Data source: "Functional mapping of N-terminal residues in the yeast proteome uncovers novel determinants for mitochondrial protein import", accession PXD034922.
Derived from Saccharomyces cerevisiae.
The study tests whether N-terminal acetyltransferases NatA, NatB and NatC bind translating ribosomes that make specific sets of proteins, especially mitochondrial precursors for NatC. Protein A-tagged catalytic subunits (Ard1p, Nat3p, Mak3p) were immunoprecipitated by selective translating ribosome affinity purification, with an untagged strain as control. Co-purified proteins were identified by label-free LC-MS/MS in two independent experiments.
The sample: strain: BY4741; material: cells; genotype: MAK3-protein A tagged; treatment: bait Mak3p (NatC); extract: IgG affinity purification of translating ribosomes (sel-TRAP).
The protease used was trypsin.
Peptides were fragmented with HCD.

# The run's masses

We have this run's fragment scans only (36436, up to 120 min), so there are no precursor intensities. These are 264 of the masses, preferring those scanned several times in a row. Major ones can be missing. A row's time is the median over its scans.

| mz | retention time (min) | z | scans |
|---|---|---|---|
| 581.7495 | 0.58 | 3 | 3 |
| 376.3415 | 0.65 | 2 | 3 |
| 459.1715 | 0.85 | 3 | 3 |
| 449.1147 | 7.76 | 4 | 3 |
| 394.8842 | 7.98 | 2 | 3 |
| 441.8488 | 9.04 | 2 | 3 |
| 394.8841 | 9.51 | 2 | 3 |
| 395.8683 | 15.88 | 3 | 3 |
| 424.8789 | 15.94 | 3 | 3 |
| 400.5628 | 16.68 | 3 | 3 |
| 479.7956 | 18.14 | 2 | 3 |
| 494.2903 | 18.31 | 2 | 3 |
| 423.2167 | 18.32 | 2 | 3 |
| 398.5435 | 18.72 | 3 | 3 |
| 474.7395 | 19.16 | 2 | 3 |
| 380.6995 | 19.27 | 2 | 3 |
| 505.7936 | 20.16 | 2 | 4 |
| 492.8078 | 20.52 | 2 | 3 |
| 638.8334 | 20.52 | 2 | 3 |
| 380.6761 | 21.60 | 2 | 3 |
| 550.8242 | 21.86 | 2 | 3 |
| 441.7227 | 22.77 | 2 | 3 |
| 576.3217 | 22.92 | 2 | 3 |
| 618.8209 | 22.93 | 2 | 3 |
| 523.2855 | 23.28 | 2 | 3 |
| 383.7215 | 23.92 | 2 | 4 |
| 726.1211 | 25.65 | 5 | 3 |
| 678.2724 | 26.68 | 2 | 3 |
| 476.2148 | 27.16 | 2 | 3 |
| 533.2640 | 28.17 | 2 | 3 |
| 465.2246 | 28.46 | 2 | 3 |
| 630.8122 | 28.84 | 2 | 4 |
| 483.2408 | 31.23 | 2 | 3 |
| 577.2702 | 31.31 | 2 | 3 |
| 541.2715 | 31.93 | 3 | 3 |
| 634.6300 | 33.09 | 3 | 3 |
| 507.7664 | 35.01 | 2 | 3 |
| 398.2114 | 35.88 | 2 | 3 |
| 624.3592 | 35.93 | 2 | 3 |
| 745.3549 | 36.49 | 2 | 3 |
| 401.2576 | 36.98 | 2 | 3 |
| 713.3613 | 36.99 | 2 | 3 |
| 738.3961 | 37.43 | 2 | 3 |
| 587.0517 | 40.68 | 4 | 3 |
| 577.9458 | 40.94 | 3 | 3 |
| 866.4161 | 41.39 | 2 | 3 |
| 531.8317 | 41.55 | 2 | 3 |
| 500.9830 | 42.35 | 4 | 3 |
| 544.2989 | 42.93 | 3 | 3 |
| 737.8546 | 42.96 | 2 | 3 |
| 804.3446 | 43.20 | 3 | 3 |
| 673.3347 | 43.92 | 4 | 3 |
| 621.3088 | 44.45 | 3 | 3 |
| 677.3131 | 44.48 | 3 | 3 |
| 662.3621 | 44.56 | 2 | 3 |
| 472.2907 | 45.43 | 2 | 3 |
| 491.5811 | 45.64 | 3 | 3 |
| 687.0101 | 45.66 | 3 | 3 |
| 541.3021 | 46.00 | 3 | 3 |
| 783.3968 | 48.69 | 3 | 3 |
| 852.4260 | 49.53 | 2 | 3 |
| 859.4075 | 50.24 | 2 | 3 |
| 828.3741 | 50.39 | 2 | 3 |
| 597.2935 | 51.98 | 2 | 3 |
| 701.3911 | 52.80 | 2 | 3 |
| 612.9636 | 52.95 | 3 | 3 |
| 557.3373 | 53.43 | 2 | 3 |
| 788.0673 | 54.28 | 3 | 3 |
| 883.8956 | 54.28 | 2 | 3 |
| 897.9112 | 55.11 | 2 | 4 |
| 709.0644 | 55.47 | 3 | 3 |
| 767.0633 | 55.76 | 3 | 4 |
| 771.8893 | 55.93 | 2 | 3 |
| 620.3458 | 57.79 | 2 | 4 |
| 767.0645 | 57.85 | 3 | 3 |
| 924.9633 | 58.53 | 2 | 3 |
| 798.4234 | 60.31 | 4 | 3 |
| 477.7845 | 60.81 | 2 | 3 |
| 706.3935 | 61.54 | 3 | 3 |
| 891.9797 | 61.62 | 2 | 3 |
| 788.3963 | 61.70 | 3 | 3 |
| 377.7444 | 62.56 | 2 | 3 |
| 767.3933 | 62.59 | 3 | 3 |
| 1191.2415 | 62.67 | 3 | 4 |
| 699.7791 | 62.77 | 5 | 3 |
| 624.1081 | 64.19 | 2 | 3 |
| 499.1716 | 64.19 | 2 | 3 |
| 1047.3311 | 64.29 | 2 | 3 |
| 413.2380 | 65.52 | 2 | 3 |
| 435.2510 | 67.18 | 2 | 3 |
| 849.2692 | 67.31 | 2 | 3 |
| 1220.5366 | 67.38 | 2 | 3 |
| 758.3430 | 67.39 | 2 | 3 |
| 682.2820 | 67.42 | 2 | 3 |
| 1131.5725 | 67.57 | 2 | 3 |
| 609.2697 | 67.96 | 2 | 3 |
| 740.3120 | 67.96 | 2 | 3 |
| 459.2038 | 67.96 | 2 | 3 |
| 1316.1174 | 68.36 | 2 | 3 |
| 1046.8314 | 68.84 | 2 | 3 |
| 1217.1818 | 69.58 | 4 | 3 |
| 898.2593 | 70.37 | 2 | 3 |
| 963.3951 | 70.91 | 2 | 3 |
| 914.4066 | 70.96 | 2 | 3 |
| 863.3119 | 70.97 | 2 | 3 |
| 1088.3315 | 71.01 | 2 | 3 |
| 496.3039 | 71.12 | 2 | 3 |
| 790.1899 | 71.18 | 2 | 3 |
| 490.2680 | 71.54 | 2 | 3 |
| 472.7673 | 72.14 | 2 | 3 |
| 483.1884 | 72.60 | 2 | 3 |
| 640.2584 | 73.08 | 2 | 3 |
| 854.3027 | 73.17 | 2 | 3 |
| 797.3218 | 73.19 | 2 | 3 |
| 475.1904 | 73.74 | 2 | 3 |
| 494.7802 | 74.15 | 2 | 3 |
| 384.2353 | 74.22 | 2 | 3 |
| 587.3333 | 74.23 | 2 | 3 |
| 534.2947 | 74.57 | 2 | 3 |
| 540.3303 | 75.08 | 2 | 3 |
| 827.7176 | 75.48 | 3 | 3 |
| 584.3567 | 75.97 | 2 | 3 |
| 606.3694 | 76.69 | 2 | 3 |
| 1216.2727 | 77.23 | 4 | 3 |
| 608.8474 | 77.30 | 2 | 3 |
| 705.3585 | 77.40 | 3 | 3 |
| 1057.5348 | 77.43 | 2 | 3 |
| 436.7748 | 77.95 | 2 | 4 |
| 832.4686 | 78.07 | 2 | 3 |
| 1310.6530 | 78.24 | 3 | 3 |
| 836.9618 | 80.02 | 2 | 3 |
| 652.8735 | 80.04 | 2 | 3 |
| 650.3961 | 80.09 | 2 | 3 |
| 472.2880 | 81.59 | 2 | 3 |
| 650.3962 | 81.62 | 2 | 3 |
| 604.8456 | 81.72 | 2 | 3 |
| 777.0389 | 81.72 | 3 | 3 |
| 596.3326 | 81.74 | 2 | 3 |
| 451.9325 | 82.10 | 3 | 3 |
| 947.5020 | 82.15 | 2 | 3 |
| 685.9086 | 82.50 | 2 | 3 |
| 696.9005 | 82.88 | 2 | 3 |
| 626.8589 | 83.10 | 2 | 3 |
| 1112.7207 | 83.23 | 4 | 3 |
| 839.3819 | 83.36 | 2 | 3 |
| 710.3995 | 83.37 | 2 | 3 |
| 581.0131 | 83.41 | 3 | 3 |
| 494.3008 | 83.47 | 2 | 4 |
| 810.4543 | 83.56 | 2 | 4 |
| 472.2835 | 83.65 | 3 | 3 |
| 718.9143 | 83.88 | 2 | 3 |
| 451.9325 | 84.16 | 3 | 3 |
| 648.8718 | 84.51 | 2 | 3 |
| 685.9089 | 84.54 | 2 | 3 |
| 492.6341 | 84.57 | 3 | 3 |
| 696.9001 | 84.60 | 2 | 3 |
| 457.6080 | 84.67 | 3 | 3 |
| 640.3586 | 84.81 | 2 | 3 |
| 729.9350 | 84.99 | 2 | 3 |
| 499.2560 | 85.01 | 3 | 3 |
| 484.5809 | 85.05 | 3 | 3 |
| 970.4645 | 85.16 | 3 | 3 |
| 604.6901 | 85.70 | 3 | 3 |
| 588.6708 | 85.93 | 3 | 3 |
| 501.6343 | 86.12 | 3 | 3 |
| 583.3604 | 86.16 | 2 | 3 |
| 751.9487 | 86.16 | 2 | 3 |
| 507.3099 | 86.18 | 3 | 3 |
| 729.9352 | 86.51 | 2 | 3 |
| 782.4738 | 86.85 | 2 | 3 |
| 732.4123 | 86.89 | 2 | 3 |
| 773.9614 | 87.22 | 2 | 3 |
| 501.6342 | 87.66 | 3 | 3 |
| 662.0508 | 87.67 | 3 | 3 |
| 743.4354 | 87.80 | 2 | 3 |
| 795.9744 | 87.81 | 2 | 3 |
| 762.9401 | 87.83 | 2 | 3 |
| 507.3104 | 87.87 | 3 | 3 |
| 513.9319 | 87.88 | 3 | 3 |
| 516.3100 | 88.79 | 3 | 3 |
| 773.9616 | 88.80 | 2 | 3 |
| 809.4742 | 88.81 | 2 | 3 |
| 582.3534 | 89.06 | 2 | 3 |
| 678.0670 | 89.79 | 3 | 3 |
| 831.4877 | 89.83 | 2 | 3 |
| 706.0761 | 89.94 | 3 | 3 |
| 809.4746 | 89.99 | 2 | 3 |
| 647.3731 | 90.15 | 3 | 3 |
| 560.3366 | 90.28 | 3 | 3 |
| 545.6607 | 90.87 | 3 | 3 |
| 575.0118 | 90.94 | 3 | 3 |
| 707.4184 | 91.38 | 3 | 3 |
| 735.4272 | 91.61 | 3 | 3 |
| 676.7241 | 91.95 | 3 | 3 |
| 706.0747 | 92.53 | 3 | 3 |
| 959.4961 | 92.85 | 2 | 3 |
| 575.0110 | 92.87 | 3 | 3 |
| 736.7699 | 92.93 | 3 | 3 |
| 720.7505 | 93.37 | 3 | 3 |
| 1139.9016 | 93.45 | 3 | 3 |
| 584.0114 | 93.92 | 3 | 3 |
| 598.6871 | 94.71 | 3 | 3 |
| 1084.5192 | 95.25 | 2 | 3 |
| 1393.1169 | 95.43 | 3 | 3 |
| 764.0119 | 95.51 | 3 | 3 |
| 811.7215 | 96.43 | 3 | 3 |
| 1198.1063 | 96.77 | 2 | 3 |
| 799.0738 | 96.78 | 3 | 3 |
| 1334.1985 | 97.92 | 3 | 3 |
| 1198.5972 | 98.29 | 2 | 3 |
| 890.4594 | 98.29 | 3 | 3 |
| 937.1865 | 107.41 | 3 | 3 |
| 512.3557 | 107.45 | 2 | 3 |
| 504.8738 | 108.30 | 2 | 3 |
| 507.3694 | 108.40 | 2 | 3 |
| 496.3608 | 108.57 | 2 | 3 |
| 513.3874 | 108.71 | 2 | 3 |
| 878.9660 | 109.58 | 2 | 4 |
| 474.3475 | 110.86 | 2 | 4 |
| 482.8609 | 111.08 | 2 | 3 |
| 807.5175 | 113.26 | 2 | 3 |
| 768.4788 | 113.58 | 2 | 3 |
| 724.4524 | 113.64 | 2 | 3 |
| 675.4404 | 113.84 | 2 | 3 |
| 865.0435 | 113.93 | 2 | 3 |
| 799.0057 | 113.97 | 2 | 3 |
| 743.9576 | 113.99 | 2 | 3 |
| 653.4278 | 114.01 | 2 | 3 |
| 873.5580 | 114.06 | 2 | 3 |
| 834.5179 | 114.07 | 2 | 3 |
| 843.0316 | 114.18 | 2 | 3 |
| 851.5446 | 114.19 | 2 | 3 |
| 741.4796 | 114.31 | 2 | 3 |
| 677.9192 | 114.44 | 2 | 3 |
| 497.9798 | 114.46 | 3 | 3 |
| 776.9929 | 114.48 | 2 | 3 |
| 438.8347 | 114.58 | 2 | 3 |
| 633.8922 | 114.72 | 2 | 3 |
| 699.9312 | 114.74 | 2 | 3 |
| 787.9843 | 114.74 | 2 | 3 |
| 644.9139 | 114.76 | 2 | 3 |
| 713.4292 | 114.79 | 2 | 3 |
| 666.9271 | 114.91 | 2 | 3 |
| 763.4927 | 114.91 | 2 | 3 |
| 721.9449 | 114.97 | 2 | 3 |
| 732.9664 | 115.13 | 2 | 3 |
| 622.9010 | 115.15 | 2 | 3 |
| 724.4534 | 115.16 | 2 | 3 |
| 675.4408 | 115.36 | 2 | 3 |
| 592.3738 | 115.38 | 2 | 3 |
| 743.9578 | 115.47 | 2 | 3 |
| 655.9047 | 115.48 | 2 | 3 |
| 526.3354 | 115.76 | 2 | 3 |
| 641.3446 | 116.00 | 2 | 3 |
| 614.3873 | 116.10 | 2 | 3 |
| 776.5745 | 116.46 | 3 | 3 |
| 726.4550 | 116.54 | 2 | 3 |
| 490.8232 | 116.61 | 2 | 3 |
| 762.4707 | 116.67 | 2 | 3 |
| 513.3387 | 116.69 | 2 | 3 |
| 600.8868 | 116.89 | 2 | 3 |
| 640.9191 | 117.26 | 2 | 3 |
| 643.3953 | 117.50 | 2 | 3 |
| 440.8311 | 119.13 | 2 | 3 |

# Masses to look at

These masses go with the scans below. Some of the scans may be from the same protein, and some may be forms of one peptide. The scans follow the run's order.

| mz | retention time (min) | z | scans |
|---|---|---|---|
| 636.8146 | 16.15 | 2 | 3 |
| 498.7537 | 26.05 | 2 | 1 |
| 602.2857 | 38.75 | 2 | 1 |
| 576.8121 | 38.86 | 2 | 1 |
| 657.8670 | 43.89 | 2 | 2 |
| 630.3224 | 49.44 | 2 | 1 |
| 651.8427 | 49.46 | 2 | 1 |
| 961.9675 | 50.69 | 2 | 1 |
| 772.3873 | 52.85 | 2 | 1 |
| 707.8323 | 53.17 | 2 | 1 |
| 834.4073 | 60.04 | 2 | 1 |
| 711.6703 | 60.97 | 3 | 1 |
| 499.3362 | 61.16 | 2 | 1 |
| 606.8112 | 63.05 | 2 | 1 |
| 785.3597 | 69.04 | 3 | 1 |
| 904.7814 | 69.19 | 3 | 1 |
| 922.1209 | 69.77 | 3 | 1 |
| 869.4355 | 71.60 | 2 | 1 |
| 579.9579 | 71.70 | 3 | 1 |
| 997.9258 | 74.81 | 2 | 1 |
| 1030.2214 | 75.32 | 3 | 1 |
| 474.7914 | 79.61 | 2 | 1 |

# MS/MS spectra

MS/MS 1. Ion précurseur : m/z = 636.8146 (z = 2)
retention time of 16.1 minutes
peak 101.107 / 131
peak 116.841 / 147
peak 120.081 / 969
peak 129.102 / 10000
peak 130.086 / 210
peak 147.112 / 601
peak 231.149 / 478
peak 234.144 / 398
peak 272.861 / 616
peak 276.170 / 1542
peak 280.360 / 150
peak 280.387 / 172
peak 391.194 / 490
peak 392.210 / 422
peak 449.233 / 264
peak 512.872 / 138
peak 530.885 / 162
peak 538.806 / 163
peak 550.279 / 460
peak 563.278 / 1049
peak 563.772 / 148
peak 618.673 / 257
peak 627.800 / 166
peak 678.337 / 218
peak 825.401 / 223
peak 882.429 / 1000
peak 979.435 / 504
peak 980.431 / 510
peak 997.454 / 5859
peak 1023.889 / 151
What each peak is:
y1	147.112
y7	882.429
y8	997.454
b2	276.170
b3	391.194
b9 2+	563.772
y1-H2O	129.102
y1-NH3	130.086
y8-H2O	979.435
y8-NH3	980.431
a1	101.107
precursor-H2O 2+	627.800
imm. F	120.081
Possible peptides:
1. KFDEIFQAM(+15.99)K - likely, 80%
2. none of these - unlikely, 20%
From: DNA repair protein RAD50 (RAD50, P12753), if the peptide is right

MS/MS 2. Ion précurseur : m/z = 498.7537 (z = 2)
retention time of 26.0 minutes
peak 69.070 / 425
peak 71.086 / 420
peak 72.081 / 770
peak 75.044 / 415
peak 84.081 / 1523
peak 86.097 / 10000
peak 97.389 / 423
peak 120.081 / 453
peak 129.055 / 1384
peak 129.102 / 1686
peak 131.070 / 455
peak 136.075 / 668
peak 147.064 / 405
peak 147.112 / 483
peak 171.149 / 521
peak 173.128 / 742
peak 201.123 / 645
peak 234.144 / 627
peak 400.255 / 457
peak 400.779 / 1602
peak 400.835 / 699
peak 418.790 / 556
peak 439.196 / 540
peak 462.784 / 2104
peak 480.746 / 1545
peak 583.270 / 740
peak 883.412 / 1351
What each peak is:
y1	147.112
y2	234.144
y5	583.270
y8	883.412
b2	201.123
y1-H2O	129.102
a2	173.128
imm. V	72.081
imm. K-NH3	84.081
imm. L/I	86.097
imm. F	120.081
Possible peptides:
1. ISNVSFDSK - confident, 99%
From: Serine/threonine-protein kinase PKH3 (PKH3, Q03306)

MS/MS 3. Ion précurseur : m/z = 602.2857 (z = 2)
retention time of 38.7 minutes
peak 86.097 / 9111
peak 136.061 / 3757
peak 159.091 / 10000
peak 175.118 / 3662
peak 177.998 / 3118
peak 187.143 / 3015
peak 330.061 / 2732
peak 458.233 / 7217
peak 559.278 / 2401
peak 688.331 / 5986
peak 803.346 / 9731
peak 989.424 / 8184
What each peak is:
y1	175.118
y4	458.233
y5	559.278
y6	688.331
y7	803.346
y8	989.424
a2	187.143
imm. L/I	86.097
imm. W	159.091
Possible peptides:
1. LTWDETPADR - confident, 99%
From: Pre-rRNA-processing protein ESF1 (ESF1, Q06344)

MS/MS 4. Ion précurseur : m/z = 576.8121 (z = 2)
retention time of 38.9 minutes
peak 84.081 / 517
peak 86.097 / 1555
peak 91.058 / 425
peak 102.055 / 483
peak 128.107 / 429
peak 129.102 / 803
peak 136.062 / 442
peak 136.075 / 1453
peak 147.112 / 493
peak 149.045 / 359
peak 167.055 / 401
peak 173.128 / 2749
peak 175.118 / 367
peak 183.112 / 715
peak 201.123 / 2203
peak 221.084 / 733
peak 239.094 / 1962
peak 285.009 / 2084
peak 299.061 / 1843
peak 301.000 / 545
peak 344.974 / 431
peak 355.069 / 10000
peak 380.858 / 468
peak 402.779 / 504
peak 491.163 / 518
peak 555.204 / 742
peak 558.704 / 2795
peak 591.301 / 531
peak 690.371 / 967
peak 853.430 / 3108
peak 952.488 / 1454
What each peak is:
y1	147.112
y5	591.301
y6	690.371
y7	853.430
y8	952.488
b2	201.123
y1-H2O	129.102
b2-H2O	183.112
a2	173.128
imm. K-NH3	84.081
imm. L/I	86.097
imm. E	102.055
imm. Y	136.075
Possible peptides:
1. VTVYVDSELK - confident, 99%
From: NAD(+) kinase (UTR1, P21373)

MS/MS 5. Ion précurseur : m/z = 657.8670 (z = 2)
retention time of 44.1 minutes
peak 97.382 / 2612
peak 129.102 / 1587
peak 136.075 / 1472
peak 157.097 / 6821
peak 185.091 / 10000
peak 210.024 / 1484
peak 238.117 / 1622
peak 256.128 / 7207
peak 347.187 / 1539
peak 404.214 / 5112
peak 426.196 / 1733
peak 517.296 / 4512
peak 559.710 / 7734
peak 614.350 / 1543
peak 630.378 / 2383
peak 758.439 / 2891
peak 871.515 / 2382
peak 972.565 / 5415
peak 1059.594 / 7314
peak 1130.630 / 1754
What each peak is:
y3	347.187
y4	404.214
y5	517.296
y6	630.378
y7	758.439
y8	871.515
y9	972.565
y10	1059.594
y11	1130.630
y12 2+	614.350
b2	185.091
b3	256.128
y1-H2O	129.102
b3-H2O	238.117
b5-H2O	426.196
a2	157.097
Possible peptides:
1. SPASTIQILGAEK - confident, 99%
From: Nucleolar protein 58 (NOP58, Q12499)

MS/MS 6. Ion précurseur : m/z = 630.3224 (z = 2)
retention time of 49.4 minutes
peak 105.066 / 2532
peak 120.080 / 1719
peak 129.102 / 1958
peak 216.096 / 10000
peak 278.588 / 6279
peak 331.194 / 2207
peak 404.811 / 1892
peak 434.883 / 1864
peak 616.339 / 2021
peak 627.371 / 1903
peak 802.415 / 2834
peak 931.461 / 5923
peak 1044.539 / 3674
What each peak is:
y5	616.339
y6	802.415
y7	931.461
y8	1044.539
b2	216.096
Possible peptides:
1. SQIEWVDINR - probable, 90%
From: DNA repair protein RAD50 (RAD50, P12753)

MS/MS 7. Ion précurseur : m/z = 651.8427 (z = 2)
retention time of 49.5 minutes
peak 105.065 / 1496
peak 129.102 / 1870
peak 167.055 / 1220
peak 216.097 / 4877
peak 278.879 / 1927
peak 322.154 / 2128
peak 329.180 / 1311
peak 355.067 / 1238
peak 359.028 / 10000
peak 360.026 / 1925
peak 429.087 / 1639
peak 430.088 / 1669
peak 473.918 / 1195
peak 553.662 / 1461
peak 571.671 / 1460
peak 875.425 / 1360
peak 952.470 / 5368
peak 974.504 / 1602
What each peak is:
y7	875.425
y8	974.504
b2	216.097
b3	329.180
Possible peptides:
1. SQLVEGLQSWR - probable, 90%
From: Phosphatidylserine decarboxylase proenzyme 2 (PSD2, P53037)

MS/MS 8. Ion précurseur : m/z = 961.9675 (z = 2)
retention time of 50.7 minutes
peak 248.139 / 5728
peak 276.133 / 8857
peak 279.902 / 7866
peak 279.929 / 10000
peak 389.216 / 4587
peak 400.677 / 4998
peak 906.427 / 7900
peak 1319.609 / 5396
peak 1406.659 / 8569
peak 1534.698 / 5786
What each peak is:
y7	906.427
y11	1319.609
y12	1406.659
y13	1534.698
b2	276.133
b3	389.216
a2	248.139
Possible peptides:
1. QFIQSGLNEEQTIEMR - probable, 90%
From: Trafficking protein particle complex II-specific subunit 120 (TRS120, Q04183)

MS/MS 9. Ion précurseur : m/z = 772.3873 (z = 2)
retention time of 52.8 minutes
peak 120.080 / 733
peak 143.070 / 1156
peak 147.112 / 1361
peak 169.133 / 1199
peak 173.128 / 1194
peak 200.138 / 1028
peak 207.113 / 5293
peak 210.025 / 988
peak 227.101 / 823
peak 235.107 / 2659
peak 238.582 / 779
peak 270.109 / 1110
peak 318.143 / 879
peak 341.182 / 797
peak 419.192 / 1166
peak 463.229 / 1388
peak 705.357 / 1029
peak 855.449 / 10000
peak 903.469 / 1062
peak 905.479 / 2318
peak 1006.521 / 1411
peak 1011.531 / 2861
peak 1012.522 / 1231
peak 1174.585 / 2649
What each peak is:
y1	147.112
y4	463.229
y6	705.357
y8	905.479
y9	1006.521
b2	235.107
y2-H2O	200.138
b3-H2O	318.143
b4-H2O	419.192
a2	207.113
imm. F	120.080
Possible peptides:
1. SFTTTTTVLENMAK - probable, 90%
From: GTPase-activating protein BEM2/IPL2 (BEM2, P39960)

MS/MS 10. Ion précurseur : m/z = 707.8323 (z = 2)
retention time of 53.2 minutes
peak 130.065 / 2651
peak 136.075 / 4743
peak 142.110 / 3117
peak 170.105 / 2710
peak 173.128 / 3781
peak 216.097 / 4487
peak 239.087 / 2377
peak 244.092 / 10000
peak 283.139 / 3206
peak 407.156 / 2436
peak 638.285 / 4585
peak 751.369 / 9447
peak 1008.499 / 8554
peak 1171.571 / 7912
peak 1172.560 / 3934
What each peak is:
y5	638.285
y6	751.369
y9	1008.499
y10	1171.571
b2	244.092
b3	407.156
a2	216.097
imm. Y	136.075
Possible peptides:
1. NEYGSIISDFNR - probable, 90%
From: Nuclear cap-binding protein complex subunit 1 (STO1, P34160)

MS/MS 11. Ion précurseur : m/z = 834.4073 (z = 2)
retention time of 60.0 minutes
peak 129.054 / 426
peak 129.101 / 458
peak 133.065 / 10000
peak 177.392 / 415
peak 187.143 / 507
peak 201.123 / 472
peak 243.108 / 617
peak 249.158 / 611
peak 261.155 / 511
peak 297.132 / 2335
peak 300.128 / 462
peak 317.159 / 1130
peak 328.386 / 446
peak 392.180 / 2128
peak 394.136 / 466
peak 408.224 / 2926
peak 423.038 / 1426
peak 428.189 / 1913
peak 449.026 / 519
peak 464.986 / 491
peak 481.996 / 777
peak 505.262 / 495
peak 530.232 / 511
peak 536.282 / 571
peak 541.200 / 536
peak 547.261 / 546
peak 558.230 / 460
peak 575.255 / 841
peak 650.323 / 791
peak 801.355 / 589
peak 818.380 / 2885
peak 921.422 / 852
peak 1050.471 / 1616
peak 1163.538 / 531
What each peak is:
y9	921.422
y10	1050.471
y11	1163.538
b3	392.180
b4	505.262
a2	249.158
Possible peptides:
1. IYDLLESGLEESGSR - probable, 90%
From: Kinesin-like protein KIP2 (KIP2, P28743)

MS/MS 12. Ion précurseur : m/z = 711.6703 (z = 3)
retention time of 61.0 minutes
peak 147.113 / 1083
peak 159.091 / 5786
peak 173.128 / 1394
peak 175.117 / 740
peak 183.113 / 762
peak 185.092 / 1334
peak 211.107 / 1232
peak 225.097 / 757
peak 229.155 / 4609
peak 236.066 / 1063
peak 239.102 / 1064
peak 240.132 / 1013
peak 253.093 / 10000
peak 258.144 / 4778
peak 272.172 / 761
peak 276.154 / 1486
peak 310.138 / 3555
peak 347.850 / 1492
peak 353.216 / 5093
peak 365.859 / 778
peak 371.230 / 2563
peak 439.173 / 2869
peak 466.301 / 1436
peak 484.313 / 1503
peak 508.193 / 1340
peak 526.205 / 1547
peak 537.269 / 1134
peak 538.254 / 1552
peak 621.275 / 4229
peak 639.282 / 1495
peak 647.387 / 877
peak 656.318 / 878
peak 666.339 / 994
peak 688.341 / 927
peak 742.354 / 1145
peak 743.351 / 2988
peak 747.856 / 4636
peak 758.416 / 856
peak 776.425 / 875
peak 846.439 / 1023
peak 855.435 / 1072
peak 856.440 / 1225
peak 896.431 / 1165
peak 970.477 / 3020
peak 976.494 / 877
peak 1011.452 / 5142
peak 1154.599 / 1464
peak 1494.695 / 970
What each peak is:
y1	147.113
y2	276.154
y4	538.254
y5	666.339
y7	896.431
y8	1011.452
y12	1494.695
y12 2+	747.856
b2	253.093
b3	439.173
b4	526.205
b5	639.282
y2-H2O	258.144
b4-H2O	508.193
b5-H2O	621.275
a2	225.097
int(PS)	185.092
imm. W	159.091
Possible peptides:
1. DHWSIPSWIDTEKFDEK - confident, 99%
From: Probable mannosyltransferase KTR3 (KTR3, P38130)

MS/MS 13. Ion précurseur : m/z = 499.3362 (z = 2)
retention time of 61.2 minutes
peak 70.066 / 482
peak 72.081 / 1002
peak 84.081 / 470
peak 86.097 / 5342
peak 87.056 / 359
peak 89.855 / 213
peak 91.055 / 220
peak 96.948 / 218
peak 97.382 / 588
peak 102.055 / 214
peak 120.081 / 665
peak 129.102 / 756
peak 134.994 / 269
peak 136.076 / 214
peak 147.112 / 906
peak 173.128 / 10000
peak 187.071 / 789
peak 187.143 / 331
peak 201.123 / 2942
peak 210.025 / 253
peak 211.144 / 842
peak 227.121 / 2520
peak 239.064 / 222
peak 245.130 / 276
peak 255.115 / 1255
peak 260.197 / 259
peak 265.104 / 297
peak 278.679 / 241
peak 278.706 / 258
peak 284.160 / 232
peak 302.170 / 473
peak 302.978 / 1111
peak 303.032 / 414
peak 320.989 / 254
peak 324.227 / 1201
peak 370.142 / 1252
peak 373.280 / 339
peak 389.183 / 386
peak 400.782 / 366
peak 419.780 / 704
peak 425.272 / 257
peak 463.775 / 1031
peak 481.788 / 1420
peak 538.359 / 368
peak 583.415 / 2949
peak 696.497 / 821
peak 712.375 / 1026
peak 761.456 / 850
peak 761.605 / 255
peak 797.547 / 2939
What each peak is:
y1	147.112
y2	260.197
y3	373.280
y5	583.415
y6	696.497
y7	797.547
b2	201.123
b3	302.170
y1-H2O	129.102
b3-H2O	284.160
a2	173.128
int(LP)	211.144
int(LPL)	324.227
int(ITLP)	425.272
imm. P	70.066
imm. K-NH3	84.081
imm. L/I	86.097
Possible peptides:
1. SITLPLIIK - confident, 99%
From: Trafficking protein particle complex II-specific subunit 120 (TRS120, Q04183)

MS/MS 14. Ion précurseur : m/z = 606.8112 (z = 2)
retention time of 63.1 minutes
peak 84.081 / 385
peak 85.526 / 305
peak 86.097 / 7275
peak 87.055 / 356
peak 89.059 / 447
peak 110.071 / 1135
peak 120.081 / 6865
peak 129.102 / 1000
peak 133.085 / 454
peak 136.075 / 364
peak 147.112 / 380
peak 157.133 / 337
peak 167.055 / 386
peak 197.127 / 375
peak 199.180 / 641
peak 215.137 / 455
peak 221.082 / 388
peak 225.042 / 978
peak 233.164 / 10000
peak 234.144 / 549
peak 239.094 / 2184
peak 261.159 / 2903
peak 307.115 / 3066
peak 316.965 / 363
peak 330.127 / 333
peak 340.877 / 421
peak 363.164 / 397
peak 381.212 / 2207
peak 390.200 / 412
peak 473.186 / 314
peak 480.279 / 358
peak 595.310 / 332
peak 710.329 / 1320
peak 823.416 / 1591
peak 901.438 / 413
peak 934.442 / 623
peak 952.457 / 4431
What each peak is:
y1	147.112
y2	234.144
y3	381.212
y4	480.279
y5	595.310
y6	710.329
y7	823.416
y8	952.457
b2	261.159
b3	390.200
y1-H2O	129.102
y8-H2O	934.442
a2	233.164
int(DDV)	330.127
int(EIDD)	473.186
imm. K-NH3	84.081
imm. L/I	86.097
imm. F	120.081
Possible peptides:
1. FIEIDDVFSK - confident, 99%
From: GTPase-activating protein BEM2/IPL2 (BEM2, P39960)

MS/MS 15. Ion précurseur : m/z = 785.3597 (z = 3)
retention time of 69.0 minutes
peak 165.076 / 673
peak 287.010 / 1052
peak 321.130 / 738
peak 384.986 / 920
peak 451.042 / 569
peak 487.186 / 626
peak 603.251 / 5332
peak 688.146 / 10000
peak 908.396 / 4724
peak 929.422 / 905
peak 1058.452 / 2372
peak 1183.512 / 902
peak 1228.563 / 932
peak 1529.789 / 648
What each peak is:
y8	908.396
y11	1183.512
b8	929.422
b9	1058.452
b11	1228.563
Possible peptides:
1. IHGLDMFDEIGFAPDAEGEYK - probable, 90%
From: DNA polymerase epsilon catalytic subunit A (POL2, P21951)

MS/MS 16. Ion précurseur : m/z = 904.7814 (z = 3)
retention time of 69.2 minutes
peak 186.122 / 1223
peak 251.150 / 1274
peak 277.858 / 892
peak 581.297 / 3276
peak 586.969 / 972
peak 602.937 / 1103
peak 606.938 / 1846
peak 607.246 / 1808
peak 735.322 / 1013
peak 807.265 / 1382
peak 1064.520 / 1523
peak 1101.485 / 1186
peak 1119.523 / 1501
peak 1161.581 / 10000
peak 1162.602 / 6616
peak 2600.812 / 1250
What each peak is:
y9	1064.520
y10	1161.581
y10 2+	581.297
b2	251.150
b9	1119.523
b9-H2O	1101.485
Possible peptides:
1. LHIYDFDNTLFATPGPTEQLYTR - possible, 60%
2. none of these - possible, 40%
From: Uncharacterized protein YMR265C (YMR265C, Q03508), if the peptide is right

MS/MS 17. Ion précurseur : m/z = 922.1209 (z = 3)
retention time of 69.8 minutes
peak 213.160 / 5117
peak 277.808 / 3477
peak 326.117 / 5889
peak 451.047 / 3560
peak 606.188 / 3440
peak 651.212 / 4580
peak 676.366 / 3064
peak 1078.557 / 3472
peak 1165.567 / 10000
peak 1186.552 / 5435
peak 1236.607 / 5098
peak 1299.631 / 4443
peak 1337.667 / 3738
What each peak is:
y5	676.366
y9	1078.557
y10	1165.567
y11	1236.607
y12	1337.667
b2	213.160
b10	1186.552
b11	1299.631
Possible peptides:
1. IVMQN(+0.98)GHEYLIQTASSSDLTEWIK - probable, 85%
2. none of these - unlikely, 15%
From: GTPase-activating protein BEM2/IPL2 (BEM2, P39960)

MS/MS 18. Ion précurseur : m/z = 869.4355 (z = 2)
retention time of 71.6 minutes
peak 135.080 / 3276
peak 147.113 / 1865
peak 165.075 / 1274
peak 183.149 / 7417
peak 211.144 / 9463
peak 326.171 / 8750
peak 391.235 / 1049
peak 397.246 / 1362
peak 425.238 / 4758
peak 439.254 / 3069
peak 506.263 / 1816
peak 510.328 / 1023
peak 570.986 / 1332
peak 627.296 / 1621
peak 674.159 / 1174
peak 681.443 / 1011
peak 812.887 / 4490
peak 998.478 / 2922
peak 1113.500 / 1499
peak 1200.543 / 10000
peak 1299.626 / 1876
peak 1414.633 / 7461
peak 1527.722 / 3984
What each peak is:
y1	147.113
y3	391.235
y4	506.263
y8	998.478
y9	1113.500
y10	1200.543
y12	1414.633
y13	1527.722
y14 2+	812.887
b2	211.144
b4	439.254
a2	183.149
int(PLD)	326.171
int(PLDV)	425.238
int(PLDVSD)	627.296
Possible peptides:
1. IPLDVSDYTLDDMIK - confident, 99%
From: RNA annealing protein YRA2 (YRA2, P36036)

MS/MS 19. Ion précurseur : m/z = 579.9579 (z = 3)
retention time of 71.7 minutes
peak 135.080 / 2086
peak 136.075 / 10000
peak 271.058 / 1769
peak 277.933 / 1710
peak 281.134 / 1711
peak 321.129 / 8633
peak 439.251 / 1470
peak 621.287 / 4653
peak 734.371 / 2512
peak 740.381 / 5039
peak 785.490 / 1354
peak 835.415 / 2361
What each peak is:
y5	621.287
y6	734.371
y7	835.415
b4	439.251
b7	740.381
imm. Y	136.075
Possible peptides:
1. IPLDVSDYTLDDMIK - probable, 90%
From: RNA annealing protein YRA2 (YRA2, P36036)

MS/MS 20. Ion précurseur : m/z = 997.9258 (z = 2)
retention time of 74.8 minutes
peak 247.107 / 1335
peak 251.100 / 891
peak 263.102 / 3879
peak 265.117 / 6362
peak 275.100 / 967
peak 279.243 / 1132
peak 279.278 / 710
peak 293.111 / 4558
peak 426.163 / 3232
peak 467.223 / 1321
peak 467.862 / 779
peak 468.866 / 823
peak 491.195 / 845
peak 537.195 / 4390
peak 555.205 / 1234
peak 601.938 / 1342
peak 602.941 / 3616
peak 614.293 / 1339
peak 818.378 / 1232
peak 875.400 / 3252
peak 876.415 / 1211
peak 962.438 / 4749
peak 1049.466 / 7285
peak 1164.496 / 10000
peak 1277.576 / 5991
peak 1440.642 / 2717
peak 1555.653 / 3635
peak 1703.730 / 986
What each peak is:
y3	467.223
y4	614.293
y6	818.378
y7	875.400
y8	962.438
y9	1049.466
y10	1164.496
y11	1277.576
y12	1440.642
y13	1555.653
b2	293.111
b4	555.205
b2-H2O	275.100
b4-H2O	537.195
a2	265.117
int(FD)	263.102
int(YFD)	426.163
Possible peptides:
1. EYFDYLDSSGGFFYER - confident, 99%
From: Probable mannosyltransferase KTR3 (KTR3, P38130)

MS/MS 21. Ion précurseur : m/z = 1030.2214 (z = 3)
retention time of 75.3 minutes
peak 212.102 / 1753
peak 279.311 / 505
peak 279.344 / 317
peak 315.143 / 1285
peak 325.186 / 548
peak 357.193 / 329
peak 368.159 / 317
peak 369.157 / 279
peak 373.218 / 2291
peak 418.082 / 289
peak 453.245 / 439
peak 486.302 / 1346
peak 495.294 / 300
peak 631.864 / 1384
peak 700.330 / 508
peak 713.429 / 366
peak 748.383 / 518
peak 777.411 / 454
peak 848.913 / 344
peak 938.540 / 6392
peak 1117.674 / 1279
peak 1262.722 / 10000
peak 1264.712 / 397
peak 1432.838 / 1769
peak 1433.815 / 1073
What each peak is:
y3	373.218
y4	486.302
y6	713.429
y8	938.540
y11	1262.722
y11 2+	631.864
y13	1432.838
b3	357.193
b6	700.330
int(PN)	212.102
int(WQ)	315.143
int(LPN)	325.186
int(NIPQ)	453.245
Possible peptides:
1. GIWQSQGQSLQQTTLGLPNIPQNILPTR - probable, 90%
From: Serine/threonine-protein kinase PKH3 (PKH3, Q03306)

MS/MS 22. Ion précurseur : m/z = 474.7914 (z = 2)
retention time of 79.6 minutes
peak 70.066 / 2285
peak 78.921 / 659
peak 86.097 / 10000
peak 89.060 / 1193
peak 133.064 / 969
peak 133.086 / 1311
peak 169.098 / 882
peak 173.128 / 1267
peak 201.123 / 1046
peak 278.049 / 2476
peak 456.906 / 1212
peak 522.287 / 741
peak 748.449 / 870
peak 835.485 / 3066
What each peak is:
y4	522.287
y6	748.449
y7	835.485
b2	201.123
a2	173.128
imm. L/I	86.097
Possible peptides:
1. ISLLDLFK - probable, 90%
From: Phosphatidylserine decarboxylase proenzyme 2 (PSD2, P53037)

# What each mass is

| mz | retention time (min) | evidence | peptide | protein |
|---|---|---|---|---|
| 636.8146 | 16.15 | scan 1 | KFDEIFQAM(+15.99)K (uncertain) | RAD50, if the peptide is right |
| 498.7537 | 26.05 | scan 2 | ISNVSFDSK | PKH3 |
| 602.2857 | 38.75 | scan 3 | LTWDETPADR | ESF1 |
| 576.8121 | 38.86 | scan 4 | VTVYVDSELK | UTR1 |
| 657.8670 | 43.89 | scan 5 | SPASTIQILGAEK | NOP58 |
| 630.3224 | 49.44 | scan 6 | SQIEWVDINR | RAD50 |
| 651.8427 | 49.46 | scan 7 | SQLVEGLQSWR | PSD2 |
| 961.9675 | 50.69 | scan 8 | QFIQSGLNEEQTIEMR | TRS120 |
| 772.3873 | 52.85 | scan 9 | SFTTTTTVLENMAK | BEM2 |
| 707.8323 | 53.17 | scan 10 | NEYGSIISDFNR | STO1 |
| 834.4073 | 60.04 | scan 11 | IYDLLESGLEESGSR | KIP2 |
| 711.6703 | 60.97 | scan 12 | DHWSIPSWIDTEKFDEK | KTR3 |
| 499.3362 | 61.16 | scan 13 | SITLPLIIK | TRS120 |
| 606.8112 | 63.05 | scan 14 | FIEIDDVFSK | BEM2 |
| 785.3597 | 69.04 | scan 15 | IHGLDMFDEIGFAPDAEGEYK | POL2 |
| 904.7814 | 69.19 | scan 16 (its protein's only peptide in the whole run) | LHIYDFDNTLFATPGPTEQLYTR (uncertain) | YMR265C, if the peptide is right (rests on one peptide) |
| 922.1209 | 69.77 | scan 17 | IVMQN(+0.98)GHEYLIQTASSSDLTEWIK | BEM2 |
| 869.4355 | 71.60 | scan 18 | IPLDVSDYTLDDMIK | YRA2 |
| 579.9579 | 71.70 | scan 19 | IPLDVSDYTLDDMIK | YRA2 |
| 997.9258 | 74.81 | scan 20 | EYFDYLDSSGGFFYER | KTR3 |
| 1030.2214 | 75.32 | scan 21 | GIWQSQGQSLQQTTLGLPNIPQNILPTR | PKH3 |
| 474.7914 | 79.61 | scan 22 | ISLLDLFK | PSD2 |

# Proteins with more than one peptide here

- Scans 2 and 21: 2 peptides of Serine/threonine-protein kinase PKH3 (PKH3, Q03306). These scans cover residues 307-334 and 669-677 of its 898 residues.
- Scans 7 and 22: 2 peptides of Phosphatidylserine decarboxylase proenzyme 2 (PSD2, P53037). These scans cover residues 182-189 and 691-701 of its 1138 residues.
- Scans 8 and 13: 2 peptides of Trafficking protein particle complex II-specific subunit 120 (TRS120, Q04183). These scans cover residues 780-788 and 1103-1118 of its 1289 residues.
- Scans 9, 14 and 17: 3 peptides of GTPase-activating protein BEM2/IPL2 (BEM2, P39960). These scans cover residues 1159-1172, 1600-1609 and 1918-1941 of its 2167 residues.
- Scans 12 and 20: 2 peptides of Probable mannosyltransferase KTR3 (KTR3, P38130). These scans cover residues 153-169 and 309-324 of its 404 residues.